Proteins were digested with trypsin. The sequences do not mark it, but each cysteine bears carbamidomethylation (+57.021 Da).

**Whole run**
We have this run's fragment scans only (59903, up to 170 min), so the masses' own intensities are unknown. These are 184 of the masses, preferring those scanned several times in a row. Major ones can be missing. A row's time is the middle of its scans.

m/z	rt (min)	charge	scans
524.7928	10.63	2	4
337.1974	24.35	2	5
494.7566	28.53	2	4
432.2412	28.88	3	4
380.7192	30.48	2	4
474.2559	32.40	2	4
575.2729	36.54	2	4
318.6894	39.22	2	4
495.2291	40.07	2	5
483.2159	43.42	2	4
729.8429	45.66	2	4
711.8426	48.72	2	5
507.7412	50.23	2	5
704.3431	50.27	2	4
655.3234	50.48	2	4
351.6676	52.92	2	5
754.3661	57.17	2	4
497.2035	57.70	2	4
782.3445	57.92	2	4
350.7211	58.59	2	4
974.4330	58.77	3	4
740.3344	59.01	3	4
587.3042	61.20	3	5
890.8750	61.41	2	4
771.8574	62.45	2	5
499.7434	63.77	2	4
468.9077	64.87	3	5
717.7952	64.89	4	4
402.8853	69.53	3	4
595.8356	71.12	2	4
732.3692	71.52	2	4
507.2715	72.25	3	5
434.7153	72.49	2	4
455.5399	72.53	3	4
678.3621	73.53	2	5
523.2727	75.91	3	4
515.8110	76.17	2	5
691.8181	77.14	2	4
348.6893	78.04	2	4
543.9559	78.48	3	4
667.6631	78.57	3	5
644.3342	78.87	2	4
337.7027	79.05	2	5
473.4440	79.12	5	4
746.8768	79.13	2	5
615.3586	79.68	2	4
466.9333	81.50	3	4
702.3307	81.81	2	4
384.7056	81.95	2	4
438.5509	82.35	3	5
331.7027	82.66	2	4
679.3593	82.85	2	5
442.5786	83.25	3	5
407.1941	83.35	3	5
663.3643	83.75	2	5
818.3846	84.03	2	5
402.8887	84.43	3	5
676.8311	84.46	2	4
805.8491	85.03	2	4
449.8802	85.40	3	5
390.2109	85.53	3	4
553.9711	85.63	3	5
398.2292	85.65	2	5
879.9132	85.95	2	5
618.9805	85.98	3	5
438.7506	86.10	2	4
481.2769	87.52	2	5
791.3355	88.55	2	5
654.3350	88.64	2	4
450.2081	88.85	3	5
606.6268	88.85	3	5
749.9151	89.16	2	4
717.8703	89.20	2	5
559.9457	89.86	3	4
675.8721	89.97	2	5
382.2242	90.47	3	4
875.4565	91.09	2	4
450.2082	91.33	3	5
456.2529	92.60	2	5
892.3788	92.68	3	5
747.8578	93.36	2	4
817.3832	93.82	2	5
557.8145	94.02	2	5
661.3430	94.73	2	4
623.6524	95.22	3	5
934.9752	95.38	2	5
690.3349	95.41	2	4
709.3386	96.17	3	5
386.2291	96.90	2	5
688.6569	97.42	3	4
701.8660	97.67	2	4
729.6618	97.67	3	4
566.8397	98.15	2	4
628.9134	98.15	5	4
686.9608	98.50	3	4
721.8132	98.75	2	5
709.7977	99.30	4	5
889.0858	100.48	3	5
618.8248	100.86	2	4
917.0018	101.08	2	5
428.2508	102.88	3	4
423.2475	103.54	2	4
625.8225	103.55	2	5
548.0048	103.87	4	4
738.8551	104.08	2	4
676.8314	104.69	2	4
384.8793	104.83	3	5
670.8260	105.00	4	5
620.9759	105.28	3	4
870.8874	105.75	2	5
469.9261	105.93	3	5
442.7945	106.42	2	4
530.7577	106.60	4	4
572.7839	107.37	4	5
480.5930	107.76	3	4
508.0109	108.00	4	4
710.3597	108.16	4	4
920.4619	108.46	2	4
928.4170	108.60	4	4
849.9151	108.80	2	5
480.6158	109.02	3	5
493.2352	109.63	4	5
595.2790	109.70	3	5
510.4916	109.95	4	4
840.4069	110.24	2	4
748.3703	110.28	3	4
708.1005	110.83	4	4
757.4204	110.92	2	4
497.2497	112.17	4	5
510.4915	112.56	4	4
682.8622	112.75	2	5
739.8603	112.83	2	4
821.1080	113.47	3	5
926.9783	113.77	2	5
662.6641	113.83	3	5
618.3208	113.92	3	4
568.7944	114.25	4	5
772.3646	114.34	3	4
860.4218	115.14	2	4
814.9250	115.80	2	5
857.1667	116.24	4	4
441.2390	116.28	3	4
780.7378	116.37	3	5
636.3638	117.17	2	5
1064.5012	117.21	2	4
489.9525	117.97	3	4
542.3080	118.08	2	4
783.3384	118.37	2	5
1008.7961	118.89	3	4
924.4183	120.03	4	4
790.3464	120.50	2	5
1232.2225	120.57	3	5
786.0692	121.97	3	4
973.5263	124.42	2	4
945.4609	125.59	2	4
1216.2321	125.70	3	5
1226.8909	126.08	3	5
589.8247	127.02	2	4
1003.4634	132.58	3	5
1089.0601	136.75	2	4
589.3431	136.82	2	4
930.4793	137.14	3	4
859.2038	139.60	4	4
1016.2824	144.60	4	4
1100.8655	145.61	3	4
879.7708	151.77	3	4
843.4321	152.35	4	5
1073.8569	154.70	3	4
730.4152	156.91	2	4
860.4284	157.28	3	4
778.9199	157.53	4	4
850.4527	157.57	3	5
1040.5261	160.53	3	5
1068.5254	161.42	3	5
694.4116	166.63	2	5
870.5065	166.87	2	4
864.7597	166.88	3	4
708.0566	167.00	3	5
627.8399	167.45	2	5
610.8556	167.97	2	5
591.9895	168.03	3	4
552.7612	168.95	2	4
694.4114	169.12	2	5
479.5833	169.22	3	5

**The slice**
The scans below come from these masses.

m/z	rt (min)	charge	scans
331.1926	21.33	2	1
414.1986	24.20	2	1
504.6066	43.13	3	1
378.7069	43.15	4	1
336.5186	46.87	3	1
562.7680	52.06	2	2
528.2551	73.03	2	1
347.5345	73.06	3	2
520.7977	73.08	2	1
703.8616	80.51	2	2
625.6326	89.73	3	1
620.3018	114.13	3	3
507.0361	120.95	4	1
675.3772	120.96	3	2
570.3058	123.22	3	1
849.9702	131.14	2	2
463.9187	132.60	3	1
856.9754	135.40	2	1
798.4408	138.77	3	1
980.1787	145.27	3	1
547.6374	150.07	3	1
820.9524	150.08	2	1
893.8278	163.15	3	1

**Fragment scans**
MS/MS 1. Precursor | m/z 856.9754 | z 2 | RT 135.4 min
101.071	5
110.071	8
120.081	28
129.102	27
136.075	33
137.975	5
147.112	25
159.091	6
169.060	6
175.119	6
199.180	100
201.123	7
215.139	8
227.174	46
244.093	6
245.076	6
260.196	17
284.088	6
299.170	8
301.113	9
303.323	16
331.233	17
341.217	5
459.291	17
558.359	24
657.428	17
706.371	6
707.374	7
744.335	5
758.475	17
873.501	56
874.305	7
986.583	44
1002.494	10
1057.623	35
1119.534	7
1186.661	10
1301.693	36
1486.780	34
Interpretation: unassigned

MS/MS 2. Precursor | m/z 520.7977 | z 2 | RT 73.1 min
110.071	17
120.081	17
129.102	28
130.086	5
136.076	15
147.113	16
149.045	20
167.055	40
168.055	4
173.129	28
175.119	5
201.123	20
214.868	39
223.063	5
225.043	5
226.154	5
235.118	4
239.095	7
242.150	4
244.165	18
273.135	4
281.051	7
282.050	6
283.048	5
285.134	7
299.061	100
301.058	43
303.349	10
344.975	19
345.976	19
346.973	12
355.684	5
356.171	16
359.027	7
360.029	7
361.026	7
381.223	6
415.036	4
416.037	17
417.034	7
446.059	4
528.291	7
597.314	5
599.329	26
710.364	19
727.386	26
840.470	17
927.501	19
Interpretation: LSIQAFHPK - high
Marked peaks: 129.102 [y1-H2O], 173.129 [a2], 599.329 [y5], 727.386 [y6], 201.123 [b2], 927.501 [y8], 710.364 [y6-NH3], 244.165 [y2], 110.071 [imm(H)], 120.081 [imm(F)], 840.470 [y7], 356.171 [internal-AFH], 147.113 [y1], 528.291 [y4], 381.223 [y3], 130.086 [y1-NH3], 226.154 [y2-H2O], 355.684 [y6-NH3++]

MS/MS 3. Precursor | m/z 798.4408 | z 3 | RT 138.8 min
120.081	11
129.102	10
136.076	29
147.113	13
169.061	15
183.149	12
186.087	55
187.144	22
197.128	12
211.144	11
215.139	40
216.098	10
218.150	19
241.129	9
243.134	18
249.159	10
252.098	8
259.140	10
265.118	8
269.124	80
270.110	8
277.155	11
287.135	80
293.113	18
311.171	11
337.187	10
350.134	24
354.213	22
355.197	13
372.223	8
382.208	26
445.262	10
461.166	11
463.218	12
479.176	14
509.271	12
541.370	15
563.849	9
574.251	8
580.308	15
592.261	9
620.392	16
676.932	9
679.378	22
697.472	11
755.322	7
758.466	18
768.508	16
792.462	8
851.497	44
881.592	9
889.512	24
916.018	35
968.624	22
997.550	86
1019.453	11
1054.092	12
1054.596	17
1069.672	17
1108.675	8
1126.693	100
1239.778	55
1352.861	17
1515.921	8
Interpretation: ANTIYEGEYLLGTSIARPLIAK - high
Marked peaks: 1126.693 [y11], 997.550 [y18++], 287.135 [b3], 269.124 [b3-H2O], 186.087 [b2], 1239.778 [y12], 851.497 [y16++], 215.139 [internal-TI], 916.018 [y17++], 136.076 [imm(Y)], 382.208 [b4-H2O], 350.134 [internal-YEG], 187.144 [internal-TI-CO], 968.624 [y9], 218.150 [y2], 293.113 [internal-YE], 758.466 [y14++], 1054.596 [y19++ isotope], 1069.672 [y10], 1352.861 [y13], 768.508 [y7], 620.392 [y12++], 169.061 [b2-NH3], 541.370 [y5], 479.176 [internal-YEGE], 147.113 [y1], 183.149 [internal-PL-CO], 197.128 [internal-TI-H2O], 463.218 [internal-IYEG], 1054.092 [y19++], 277.155 [internal-IY], 697.472 [y6], 211.144 [internal-PL], 259.140 [a3], 129.102 [y1-H2O], 216.098 [internal-NT], 249.159 [internal-IY-CO], 881.592 [y8], 676.932 [y13++], 563.849 [y11++], 265.118 [internal-YE-CO], 270.110 [b3-NH3], 1108.675 [y11-H2O], 1515.921 [y14]

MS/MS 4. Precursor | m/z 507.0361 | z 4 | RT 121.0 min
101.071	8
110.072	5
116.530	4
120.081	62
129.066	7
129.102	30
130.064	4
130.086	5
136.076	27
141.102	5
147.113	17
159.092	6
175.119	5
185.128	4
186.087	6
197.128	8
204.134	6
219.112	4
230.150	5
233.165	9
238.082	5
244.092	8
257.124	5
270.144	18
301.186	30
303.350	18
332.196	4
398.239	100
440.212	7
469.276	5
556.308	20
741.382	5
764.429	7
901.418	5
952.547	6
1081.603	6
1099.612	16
Interpretation: ENITKPVVAFIAGQSAPPGK picked at isotope +1 - high
Marked peaks: 398.239 [y4], 120.081 [imm(F)], 301.186 [y3], 129.102 [y1-H2O], 556.308 [y6], 270.144 [y6-NH3++], 147.113 [y1], 1099.612 [b10], 101.071 [imm(Q)], 244.092 [b2], 197.128 [internal-PV], 129.066 [internal-AG], 440.212 [b4-H2O], 764.429 [b7-H2O], 952.547 [b9], 186.087 [internal-GQ], 1081.603 [b10-H2O], 204.134 [y2], 130.086 [y1-NH3], 741.382 [y8], 257.124 [internal-AGQ], 230.150 [internal-TK], 469.276 [y5], 332.196 [internal-AFI], 219.112 [internal-AF], 185.128 [internal-IA]

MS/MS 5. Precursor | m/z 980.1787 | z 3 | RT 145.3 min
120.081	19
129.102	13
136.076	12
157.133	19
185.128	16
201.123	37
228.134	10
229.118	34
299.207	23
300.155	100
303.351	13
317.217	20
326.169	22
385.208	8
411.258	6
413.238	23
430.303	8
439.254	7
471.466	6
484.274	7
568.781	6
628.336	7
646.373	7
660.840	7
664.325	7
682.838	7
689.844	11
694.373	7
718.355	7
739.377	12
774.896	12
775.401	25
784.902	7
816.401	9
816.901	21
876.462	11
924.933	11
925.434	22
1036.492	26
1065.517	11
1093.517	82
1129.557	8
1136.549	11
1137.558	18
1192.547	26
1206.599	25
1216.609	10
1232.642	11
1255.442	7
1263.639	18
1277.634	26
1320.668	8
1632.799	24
Interpretation: DIALPVLHM[+15.9949]PQM[+15.9949]VALALGCTESEIGLK - high
Marked peaks: 300.155 [b3], 1093.517 [y10], 201.123 [a2], 229.118 [b2], 1036.492 [y9], 1277.634 [y12], 1206.599 [y11], 299.207 [y3-H2O], 413.238 [b4], 317.217 [y3], 157.133 [internal-IA-CO], 1263.639 [y23++], 185.128 [internal-IA], 129.102 [y1-H2O], 774.896 [b14++], 739.377 [b13++], 689.844 [b12++], 876.462 [y8], 430.303 [y4], 646.373 [y6]

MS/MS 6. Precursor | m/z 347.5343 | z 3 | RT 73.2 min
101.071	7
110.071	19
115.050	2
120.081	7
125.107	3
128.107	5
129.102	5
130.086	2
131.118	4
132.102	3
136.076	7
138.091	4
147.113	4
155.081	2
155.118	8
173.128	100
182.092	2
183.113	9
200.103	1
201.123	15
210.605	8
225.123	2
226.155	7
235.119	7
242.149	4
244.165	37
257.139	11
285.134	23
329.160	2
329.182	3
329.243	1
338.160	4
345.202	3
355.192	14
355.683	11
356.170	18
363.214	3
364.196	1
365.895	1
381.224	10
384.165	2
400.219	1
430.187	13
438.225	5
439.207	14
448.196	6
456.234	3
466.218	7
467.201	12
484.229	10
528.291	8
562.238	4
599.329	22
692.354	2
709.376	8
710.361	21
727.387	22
Same neutral mass as scan 2, at another charge and at about the same time. Shared peaks include scan 2's b2, y1, y2, y3, y4, y5 and y6.
Interpretation: LSIQAFHPK - high
Marked peaks: 173.128 [a2], 244.165 [y2], 285.134 [internal-FH], 727.387 [y6], 599.329 [y5], 710.361 [y6-NH3], 110.071 [imm(H)], 356.170 [internal-AFH], 201.123 [b2], 257.139 [internal-FH-CO], 355.683 [y6-NH3++], 381.224 [y3], 484.229 [internal-QAFH], 183.113 [b2-H2O], 528.291 [y4], 235.119 [internal-HP], 120.081 [imm(F)], 226.155 [y2-H2O], 101.071 [imm(Q)], 129.102 [y1-H2O], 147.113 [y1], 242.149 [internal-IQ], 363.214 [y3-H2O], 329.182 [internal-SIQ], 130.086 [y1-NH3], 364.196 [y6++], 400.219 [internal-SIQA], 200.103 [internal-QA]

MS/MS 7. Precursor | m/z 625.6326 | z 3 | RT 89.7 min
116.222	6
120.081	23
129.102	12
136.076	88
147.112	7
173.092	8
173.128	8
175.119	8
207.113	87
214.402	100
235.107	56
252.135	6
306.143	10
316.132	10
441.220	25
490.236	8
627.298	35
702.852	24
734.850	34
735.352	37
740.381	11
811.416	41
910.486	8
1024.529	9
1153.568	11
Interpretation: AYATPAM[+15.9949]ENVALWHER - high
Marked peaks: 136.076 [imm(Y)], 207.113 [a2], 235.107 [b2], 811.416 [y6], 735.352 [y12++ isotope], 627.298 [y4], 734.850 [y12++], 441.220 [y3], 702.852 [y12-CH4SO++], 1153.568 [y9], 740.381 [y5], 306.143 [b3], 316.132 [internal-PAM[+15.9949]], 1024.529 [y8], 910.486 [y7], 175.119 [y1], 173.092 [internal-AT]

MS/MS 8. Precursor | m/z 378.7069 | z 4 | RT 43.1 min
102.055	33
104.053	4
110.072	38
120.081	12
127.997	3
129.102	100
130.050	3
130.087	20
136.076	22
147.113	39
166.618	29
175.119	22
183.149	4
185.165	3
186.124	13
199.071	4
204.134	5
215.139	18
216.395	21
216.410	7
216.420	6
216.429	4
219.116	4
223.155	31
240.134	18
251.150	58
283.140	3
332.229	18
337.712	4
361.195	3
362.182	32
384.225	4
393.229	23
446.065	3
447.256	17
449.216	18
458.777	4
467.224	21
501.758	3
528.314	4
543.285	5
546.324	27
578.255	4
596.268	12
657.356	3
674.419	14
Interpretation: HLESELEKVDGKK - high
Marked peaks: 129.102 [y1-H2O], 251.150 [b2], 147.113 [y1], 110.072 [imm(H)], 102.055 [imm(E)], 362.182 [b3-H2O], 223.155 [a2], 166.618 [y3++], 546.324 [y5], 393.229 [y7-H2O++], 467.224 [b4], 130.087 [y1-NH3], 332.229 [y3], 449.216 [b4-H2O], 447.256 [y4], 674.419 [y6], 186.124 [internal-GK], 596.268 [b5], 458.777 [y8++], 578.255 [b5-H2O], 528.314 [y5-H2O], 337.712 [y6++]

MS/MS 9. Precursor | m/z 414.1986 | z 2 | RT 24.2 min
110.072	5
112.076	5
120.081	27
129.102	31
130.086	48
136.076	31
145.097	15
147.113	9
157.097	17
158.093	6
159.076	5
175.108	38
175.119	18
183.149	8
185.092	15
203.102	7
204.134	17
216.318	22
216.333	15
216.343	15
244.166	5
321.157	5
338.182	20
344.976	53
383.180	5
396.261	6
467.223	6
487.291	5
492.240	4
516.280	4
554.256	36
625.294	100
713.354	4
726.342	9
Interpretation: TTASEYR - high
Marked peaks: 625.294 [y5], 175.108 [a2], 554.256 [y4], 136.076 [imm(Y)], 338.182 [y2], 175.119 [y1], 185.092 [b2-H2O], 726.342 [y6], 203.102 [b2], 467.223 [y3], 158.093 [y1-NH3], 321.157 [y2-NH3], 159.076 [internal-AS]

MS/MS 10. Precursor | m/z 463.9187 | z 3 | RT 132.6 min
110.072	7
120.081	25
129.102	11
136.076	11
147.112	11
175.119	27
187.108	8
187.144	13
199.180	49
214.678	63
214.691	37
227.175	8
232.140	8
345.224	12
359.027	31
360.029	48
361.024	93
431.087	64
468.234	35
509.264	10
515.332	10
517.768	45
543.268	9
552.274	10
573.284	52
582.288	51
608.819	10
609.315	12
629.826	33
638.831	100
Interpretation: ILEVPVGEGLLGR, carrying a calcium ion in place of two protons (+37.947 Da) at an undetermined site - fairly high
Marked peaks: 638.831 [y12++], 573.284 [y11-H2O++], 582.288 [y11++], 199.180 [a2], 517.768 [y10++], 468.234 [y9++], 629.826 [y12-H2O++], 175.119 [y1], 345.224 [y3], 515.332 [y5], 232.140 [y2], 227.175 [b2]

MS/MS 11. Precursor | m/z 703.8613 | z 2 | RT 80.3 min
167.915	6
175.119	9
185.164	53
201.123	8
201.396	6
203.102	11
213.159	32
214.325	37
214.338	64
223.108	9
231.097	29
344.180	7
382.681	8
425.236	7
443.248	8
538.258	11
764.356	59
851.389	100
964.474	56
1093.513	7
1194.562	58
Interpretation: LVTEISPEYAER - high
Marked peaks: 851.389 [y7], 764.356 [y6], 1194.562 [y10], 964.474 [y8], 185.164 [a2], 213.159 [b2], 231.097 [internal-TE], 538.258 [y4], 203.102 [internal-TE-CO], 175.119 [y1], 201.123 [internal-VT], 382.681 [y6++], 443.248 [b4], 425.236 [b4-H2O], 1093.513 [y9], 344.180 [internal-TEI]

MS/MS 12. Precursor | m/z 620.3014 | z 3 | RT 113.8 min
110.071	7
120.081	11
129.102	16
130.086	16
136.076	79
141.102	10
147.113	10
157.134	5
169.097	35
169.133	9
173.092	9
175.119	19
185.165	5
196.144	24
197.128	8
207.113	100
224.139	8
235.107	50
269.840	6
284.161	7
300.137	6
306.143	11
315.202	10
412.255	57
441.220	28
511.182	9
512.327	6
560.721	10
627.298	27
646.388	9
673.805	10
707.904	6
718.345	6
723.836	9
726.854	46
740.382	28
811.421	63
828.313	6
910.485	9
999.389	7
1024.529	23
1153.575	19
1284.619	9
Against scan 7, this peptide measures about 15.99 Da lighter. Shared peaks include scan 7's y1, y3, y4, y5, y6, y7, y8 and y9. Moved by the same mass, divided by the ion's charge: scan 7's y12++ to 726.854.
Interpretation: AYATPAMENVALWHER - high
Marked peaks: 207.113 [a2], 136.076 [imm(Y)], 811.421 [y6], 235.107 [b2], 726.854 [y12++], 169.097 [internal-PA], 441.220 [y3], 740.382 [y5], 627.298 [y4], 1024.529 [y8], 175.119 [y1], 1153.575 [y9], 306.143 [b3], 141.102 [internal-PA-CO], 910.485 [y7], 173.092 [internal-AT], 1284.619 [y10], 110.071 [imm(H)], 718.345 [y12-NH3++], 300.137 [internal-PAM]

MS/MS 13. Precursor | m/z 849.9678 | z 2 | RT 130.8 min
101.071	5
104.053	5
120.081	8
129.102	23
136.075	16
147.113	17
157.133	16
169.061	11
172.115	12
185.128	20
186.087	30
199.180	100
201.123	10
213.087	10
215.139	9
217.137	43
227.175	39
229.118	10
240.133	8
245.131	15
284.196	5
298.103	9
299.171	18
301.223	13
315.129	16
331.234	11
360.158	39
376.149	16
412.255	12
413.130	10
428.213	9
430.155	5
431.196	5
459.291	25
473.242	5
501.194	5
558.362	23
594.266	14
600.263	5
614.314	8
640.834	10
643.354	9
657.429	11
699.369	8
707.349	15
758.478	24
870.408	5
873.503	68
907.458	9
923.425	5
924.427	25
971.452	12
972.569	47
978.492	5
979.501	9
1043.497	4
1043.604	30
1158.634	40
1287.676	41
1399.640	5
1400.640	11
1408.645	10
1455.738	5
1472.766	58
Interpretation: IIGQDEAVDTVVQAIK - high
Marked peaks: 199.180 [a2], 873.503 [y8], 1472.766 [y14], 972.569 [y9], 1287.676 [y12], 227.175 [b2], 186.087 [internal-GQ], 1043.604 [y10], 924.427 [b9-NH3], 459.291 [y4], 758.478 [y7], 558.362 [y5], 129.102 [y1-H2O], 185.128 [internal-AI], 299.171 [internal-IGQ], 147.113 [y1], 157.133 [internal-AI-CO], 412.255 [b4], 657.429 [y6], 331.234 [y3], 201.123 [internal-TV], 699.369 [y13-H2O++], 1455.738 [y14-NH3], 101.071 [imm(Q)], 284.196 [b3], 430.155 [internal-GQDE]

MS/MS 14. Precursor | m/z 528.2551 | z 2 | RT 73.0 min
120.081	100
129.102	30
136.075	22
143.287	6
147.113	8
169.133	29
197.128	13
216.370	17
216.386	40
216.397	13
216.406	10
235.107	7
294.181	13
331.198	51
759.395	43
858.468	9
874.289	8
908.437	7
Interpretation: no confident match

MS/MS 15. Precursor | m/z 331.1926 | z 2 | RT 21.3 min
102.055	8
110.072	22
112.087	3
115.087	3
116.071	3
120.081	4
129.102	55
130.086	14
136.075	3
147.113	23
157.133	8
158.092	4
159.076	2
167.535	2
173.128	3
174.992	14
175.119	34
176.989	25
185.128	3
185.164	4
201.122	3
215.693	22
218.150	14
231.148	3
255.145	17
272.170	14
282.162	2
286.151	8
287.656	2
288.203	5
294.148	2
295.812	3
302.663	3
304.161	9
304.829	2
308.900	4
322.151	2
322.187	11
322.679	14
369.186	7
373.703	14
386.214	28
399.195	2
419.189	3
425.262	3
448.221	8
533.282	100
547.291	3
Interpretation: no confident match

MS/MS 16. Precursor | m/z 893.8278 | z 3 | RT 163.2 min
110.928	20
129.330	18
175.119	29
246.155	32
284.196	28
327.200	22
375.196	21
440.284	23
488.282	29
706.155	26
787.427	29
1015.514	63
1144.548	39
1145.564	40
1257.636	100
Interpretation: IGILGVGTVGASVANILENNADIIEAR - fairly high
Marked peaks: 1257.636 [y11], 1015.514 [y9], 1144.548 [y10], 246.155 [y2], 175.119 [y1], 787.427 [y7], 488.282 [y4], 284.196 [b3], 327.200 [internal-LGVG], 375.196 [y3]

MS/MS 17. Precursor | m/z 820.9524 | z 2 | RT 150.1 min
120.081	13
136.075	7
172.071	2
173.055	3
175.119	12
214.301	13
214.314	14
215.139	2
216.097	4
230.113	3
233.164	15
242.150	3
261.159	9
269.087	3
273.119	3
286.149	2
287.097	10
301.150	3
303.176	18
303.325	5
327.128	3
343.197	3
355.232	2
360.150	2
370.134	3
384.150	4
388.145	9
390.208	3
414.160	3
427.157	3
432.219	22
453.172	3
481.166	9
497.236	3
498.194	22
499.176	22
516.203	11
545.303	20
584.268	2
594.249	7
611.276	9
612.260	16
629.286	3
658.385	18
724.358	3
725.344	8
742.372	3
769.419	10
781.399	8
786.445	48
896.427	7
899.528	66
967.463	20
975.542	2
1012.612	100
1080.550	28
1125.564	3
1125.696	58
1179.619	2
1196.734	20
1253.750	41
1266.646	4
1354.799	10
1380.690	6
Interpretation: DGNTGAILIQLLEQR - high
Marked peaks: 1012.612 [y8], 899.528 [y7], 1125.696 [y9], 786.445 [y6], 1253.750 [y11], 498.194 [b6-H2O], 432.219 [y3], 499.176 [b6-NH3], 1196.734 [y10], 545.303 [y4], 658.385 [y5], 303.176 [y2], 612.260 [b7-NH3], 175.119 [y1], 516.203 [b6], 769.419 [y6-NH3], 1354.799 [y12], 287.097 [b3], 611.276 [b7-H2O], 388.145 [b4], 725.344 [b8-NH3], 216.097 [internal-NT], 427.157 [b5-H2O], 273.119 [internal-GNT], 242.150 [internal-IQ], 370.134 [b4-H2O], 742.372 [b8], 629.286 [b7], 230.113 [internal-TGA], 724.358 [b8-H2O], 343.197 [internal-TGAI], 269.087 [b3-H2O], 173.055 [b2], 172.071 [internal-GN], 286.149 [y2-NH3], 355.232 [internal-LIQ], 360.150 [a4]

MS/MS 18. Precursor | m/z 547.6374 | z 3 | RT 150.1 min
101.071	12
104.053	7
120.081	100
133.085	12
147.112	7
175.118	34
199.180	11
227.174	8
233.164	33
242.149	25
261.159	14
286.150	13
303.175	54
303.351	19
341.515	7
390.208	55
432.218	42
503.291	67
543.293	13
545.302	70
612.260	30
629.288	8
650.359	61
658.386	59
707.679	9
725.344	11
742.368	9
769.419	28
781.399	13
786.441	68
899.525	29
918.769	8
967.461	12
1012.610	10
Same neutral mass as scan 17, at another charge and at about the same time. Recurring here: scan 17's y1, y2, y3, y4, y5, y6, y7 and y8.
Interpretation: DGNTGAILIQLLEQR - high
Marked peaks: 545.302 [y4], 786.441 [y6], 658.386 [y5], 303.175 [y2], 432.218 [y3], 175.118 [y1], 612.260 [b7-NH3], 899.525 [y7], 769.419 [y6-NH3], 242.149 [internal-IQ], 286.150 [y2-NH3], 101.071 [imm(Q)], 725.344 [b8-NH3], 199.180 [internal-IL-CO], 1012.610 [y8], 742.368 [b8], 227.174 [internal-IL], 629.288 [b7]

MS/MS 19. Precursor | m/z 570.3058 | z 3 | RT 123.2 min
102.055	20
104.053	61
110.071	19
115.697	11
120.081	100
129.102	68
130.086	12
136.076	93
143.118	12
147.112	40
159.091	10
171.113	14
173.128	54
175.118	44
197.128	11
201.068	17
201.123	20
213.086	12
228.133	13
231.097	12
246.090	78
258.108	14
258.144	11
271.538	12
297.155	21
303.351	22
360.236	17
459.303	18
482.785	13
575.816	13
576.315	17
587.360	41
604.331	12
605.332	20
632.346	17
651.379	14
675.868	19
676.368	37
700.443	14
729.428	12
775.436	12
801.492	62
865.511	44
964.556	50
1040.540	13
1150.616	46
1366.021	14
Interpretation: MNLSLGEYTLQVGKR - high
Marked peaks: 136.076 [imm(Y)], 246.090 [b2], 801.492 [y7], 104.053 [imm(M)], 173.128 [internal-LS-CO], 964.556 [y8], 1150.616 [y10], 175.118 [y1], 587.360 [y5], 201.123 [internal-LS], 102.055 [imm(E)], 675.868 [y12++], 459.303 [y4], 360.236 [y3], 632.346 [y11++], 576.315 [y10++ isotope], 700.443 [y6], 171.113 [internal-LG], 575.816 [y10++], 482.785 [y8++], 228.133 [internal-NL], 143.118 [internal-LG-CO], 258.144 [internal-SLG]

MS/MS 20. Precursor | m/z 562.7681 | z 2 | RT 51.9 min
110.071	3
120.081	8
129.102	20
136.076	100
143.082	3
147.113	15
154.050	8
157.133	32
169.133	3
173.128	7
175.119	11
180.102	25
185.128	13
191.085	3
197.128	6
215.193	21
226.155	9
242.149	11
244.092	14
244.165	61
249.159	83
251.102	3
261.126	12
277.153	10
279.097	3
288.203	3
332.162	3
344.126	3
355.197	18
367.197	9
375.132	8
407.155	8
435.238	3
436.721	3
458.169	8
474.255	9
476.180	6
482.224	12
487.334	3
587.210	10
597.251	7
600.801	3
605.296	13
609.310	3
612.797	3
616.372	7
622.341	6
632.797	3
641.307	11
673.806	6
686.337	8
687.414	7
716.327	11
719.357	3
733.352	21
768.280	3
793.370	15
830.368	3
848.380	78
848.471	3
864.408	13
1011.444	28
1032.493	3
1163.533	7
Interpretation: LYDQMTEPK - high
Marked peaks: 136.076 [imm(Y)], 249.159 [a2], 848.380 [y7], 244.165 [y2], 1011.444 [y8], 733.352 [y6], 129.102 [y1-H2O], 355.197 [y3-H2O], 147.113 [y1], 244.092 [internal-DQ], 605.296 [y5], 716.327 [y6-NH3], 277.153 [b2], 226.155 [y2-H2O], 474.255 [y4], 407.155 [internal-YDQ], 375.132 [internal-DQM], 476.180 [internal-DQMT], 279.097 [internal-YD], 830.368 [y7-H2O], 251.102 [internal-YD-CO]

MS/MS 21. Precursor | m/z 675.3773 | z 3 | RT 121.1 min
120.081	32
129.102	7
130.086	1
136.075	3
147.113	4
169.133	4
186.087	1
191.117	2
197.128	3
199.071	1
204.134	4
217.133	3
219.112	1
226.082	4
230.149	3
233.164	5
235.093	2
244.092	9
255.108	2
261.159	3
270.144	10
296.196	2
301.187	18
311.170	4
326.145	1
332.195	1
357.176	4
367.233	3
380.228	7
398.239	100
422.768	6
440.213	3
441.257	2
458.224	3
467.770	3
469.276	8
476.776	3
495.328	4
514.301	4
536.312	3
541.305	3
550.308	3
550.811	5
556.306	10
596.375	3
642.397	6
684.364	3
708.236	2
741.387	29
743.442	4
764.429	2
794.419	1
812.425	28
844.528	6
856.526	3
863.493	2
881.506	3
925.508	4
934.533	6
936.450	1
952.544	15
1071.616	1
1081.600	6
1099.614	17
Interpretation: ENITKPVVAFIAGQSAPPGK - high
Marked peaks: 398.239 [y4], 120.081 [imm(F)], 741.387 [y8], 812.425 [y9], 301.187 [y3], 1099.614 [b10], 952.544 [b9], 556.306 [y6], 270.144 [y6-NH3++], 244.092 [b2], 469.276 [y5], 129.102 [y1-H2O], 380.228 [y4-H2O], 934.533 [b9-H2O], 1081.600 [b10-H2O], 233.164 [internal-FI-CO], 514.301 [internal-PVVAF], 204.134 [y2], 357.176 [b3], 925.508 [y10], 226.082 [b2-H2O], 147.113 [y1], 169.133 [internal-PV-CO], 541.305 [b10-H2O++], 367.233 [internal-PVVA], 440.213 [b4-H2O], 684.364 [y7], 476.776 [b9++], 550.308 [b10++], 230.149 [internal-TK], 467.770 [b9-H2O++], 261.159 [internal-FI], 881.506 [b8], 197.128 [internal-PV], 458.224 [b4], 296.196 [internal-PVV], 863.493 [b8-H2O], 764.429 [b7-H2O], 441.257 [b8++], 191.117 [internal-AF-CO], 794.419 [y9-H2O], 186.087 [internal-GQ], 1071.616 [a10], 130.086 [y1-NH3], 332.195 [internal-AFI], 219.112 [internal-AF]

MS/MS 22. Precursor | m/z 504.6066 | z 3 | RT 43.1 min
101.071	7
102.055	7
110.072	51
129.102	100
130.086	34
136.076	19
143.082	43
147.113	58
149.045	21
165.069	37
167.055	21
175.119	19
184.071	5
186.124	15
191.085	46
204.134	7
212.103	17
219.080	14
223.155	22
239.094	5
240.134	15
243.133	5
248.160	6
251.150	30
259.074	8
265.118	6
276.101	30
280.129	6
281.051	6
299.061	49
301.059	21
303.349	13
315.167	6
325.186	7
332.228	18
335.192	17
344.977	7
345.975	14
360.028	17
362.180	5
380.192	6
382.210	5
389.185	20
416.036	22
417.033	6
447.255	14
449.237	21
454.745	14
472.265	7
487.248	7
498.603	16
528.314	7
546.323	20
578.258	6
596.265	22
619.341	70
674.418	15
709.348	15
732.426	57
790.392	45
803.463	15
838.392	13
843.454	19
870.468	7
The same neutral mass as scan 8, at another charge and at about the same time. Recurring here: that scan's b2, b5, y1, y3, y4, y5 and y6.
Interpretation: HLESELEKVDGKK - high
Marked peaks: 129.102 [y1-H2O], 147.113 [y1], 110.072 [imm(H)], 130.086 [y1-NH3], 251.150 [b2], 596.265 [b5], 223.155 [a2], 546.323 [y5], 332.228 [y3], 498.603 [p-H2O+++], 803.463 [y7], 709.348 [b6], 674.418 [y6], 447.255 [y4], 838.392 [b7], 528.314 [y5-H2O], 102.055 [imm(E)], 578.258 [b5-H2O], 380.192 [b3], 362.180 [b3-H2O]

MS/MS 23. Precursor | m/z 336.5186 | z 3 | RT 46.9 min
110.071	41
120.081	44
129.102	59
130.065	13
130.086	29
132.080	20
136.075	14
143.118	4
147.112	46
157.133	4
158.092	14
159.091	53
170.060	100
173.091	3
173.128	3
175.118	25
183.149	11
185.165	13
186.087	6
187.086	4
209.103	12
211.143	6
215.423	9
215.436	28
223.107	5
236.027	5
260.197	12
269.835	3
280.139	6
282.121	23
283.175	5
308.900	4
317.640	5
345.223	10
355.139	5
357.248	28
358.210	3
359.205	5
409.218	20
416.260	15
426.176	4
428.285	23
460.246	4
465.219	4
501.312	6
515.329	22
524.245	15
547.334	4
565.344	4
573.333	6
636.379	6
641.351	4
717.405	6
Interpretation: WNAAHAPLK - high
Marked peaks: 129.102 [y1-H2O], 159.091 [imm(W)], 147.112 [y1], 110.071 [imm(H)], 130.086 [y1-NH3], 357.248 [y3], 282.121 [b5-NH3++], 428.285 [y4], 260.197 [y2], 280.139 [internal-AAH], 636.379 [y6], 317.640 [b6-NH3++], 283.175 [y5++], 355.139 [b3-NH3], 426.176 [b4-NH3], 565.344 [y5]

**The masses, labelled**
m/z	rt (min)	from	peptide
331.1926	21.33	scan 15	unknown
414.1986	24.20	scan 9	TTASEYR
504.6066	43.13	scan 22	HLESELEKVDGKK
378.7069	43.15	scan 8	HLESELEKVDGKK
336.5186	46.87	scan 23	WNAAHAPLK
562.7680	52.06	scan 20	LYDQMTEPK
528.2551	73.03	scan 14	unknown
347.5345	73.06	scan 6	LSIQAFHPK
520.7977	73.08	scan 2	LSIQAFHPK
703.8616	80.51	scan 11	LVTEISPEYAER
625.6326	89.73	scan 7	AYATPAM[+15.9949]ENVALWHER
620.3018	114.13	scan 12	AYATPAMENVALWHER
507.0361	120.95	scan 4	ENITKPVVAFIAGQSAPPGK picked at isotope +1
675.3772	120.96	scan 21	ENITKPVVAFIAGQSAPPGK
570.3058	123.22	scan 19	MNLSLGEYTLQVGKR
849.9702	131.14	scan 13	IIGQDEAVDTVVQAIK
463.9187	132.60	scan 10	ILEVPVGEGLLGR and a calcium ion in place of two protons (+37.947 Da), position not fixed by the fragments
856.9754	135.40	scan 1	unknown
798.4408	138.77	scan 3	ANTIYEGEYLLGTSIARPLIAK
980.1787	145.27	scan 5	DIALPVLHM[+15.9949]PQM[+15.9949]VALALGCTESEIGLK
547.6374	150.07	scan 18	DGNTGAILIQLLEQR
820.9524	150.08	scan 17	DGNTGAILIQLLEQR
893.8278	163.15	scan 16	IGILGVGTVGASVANILENNADIIEAR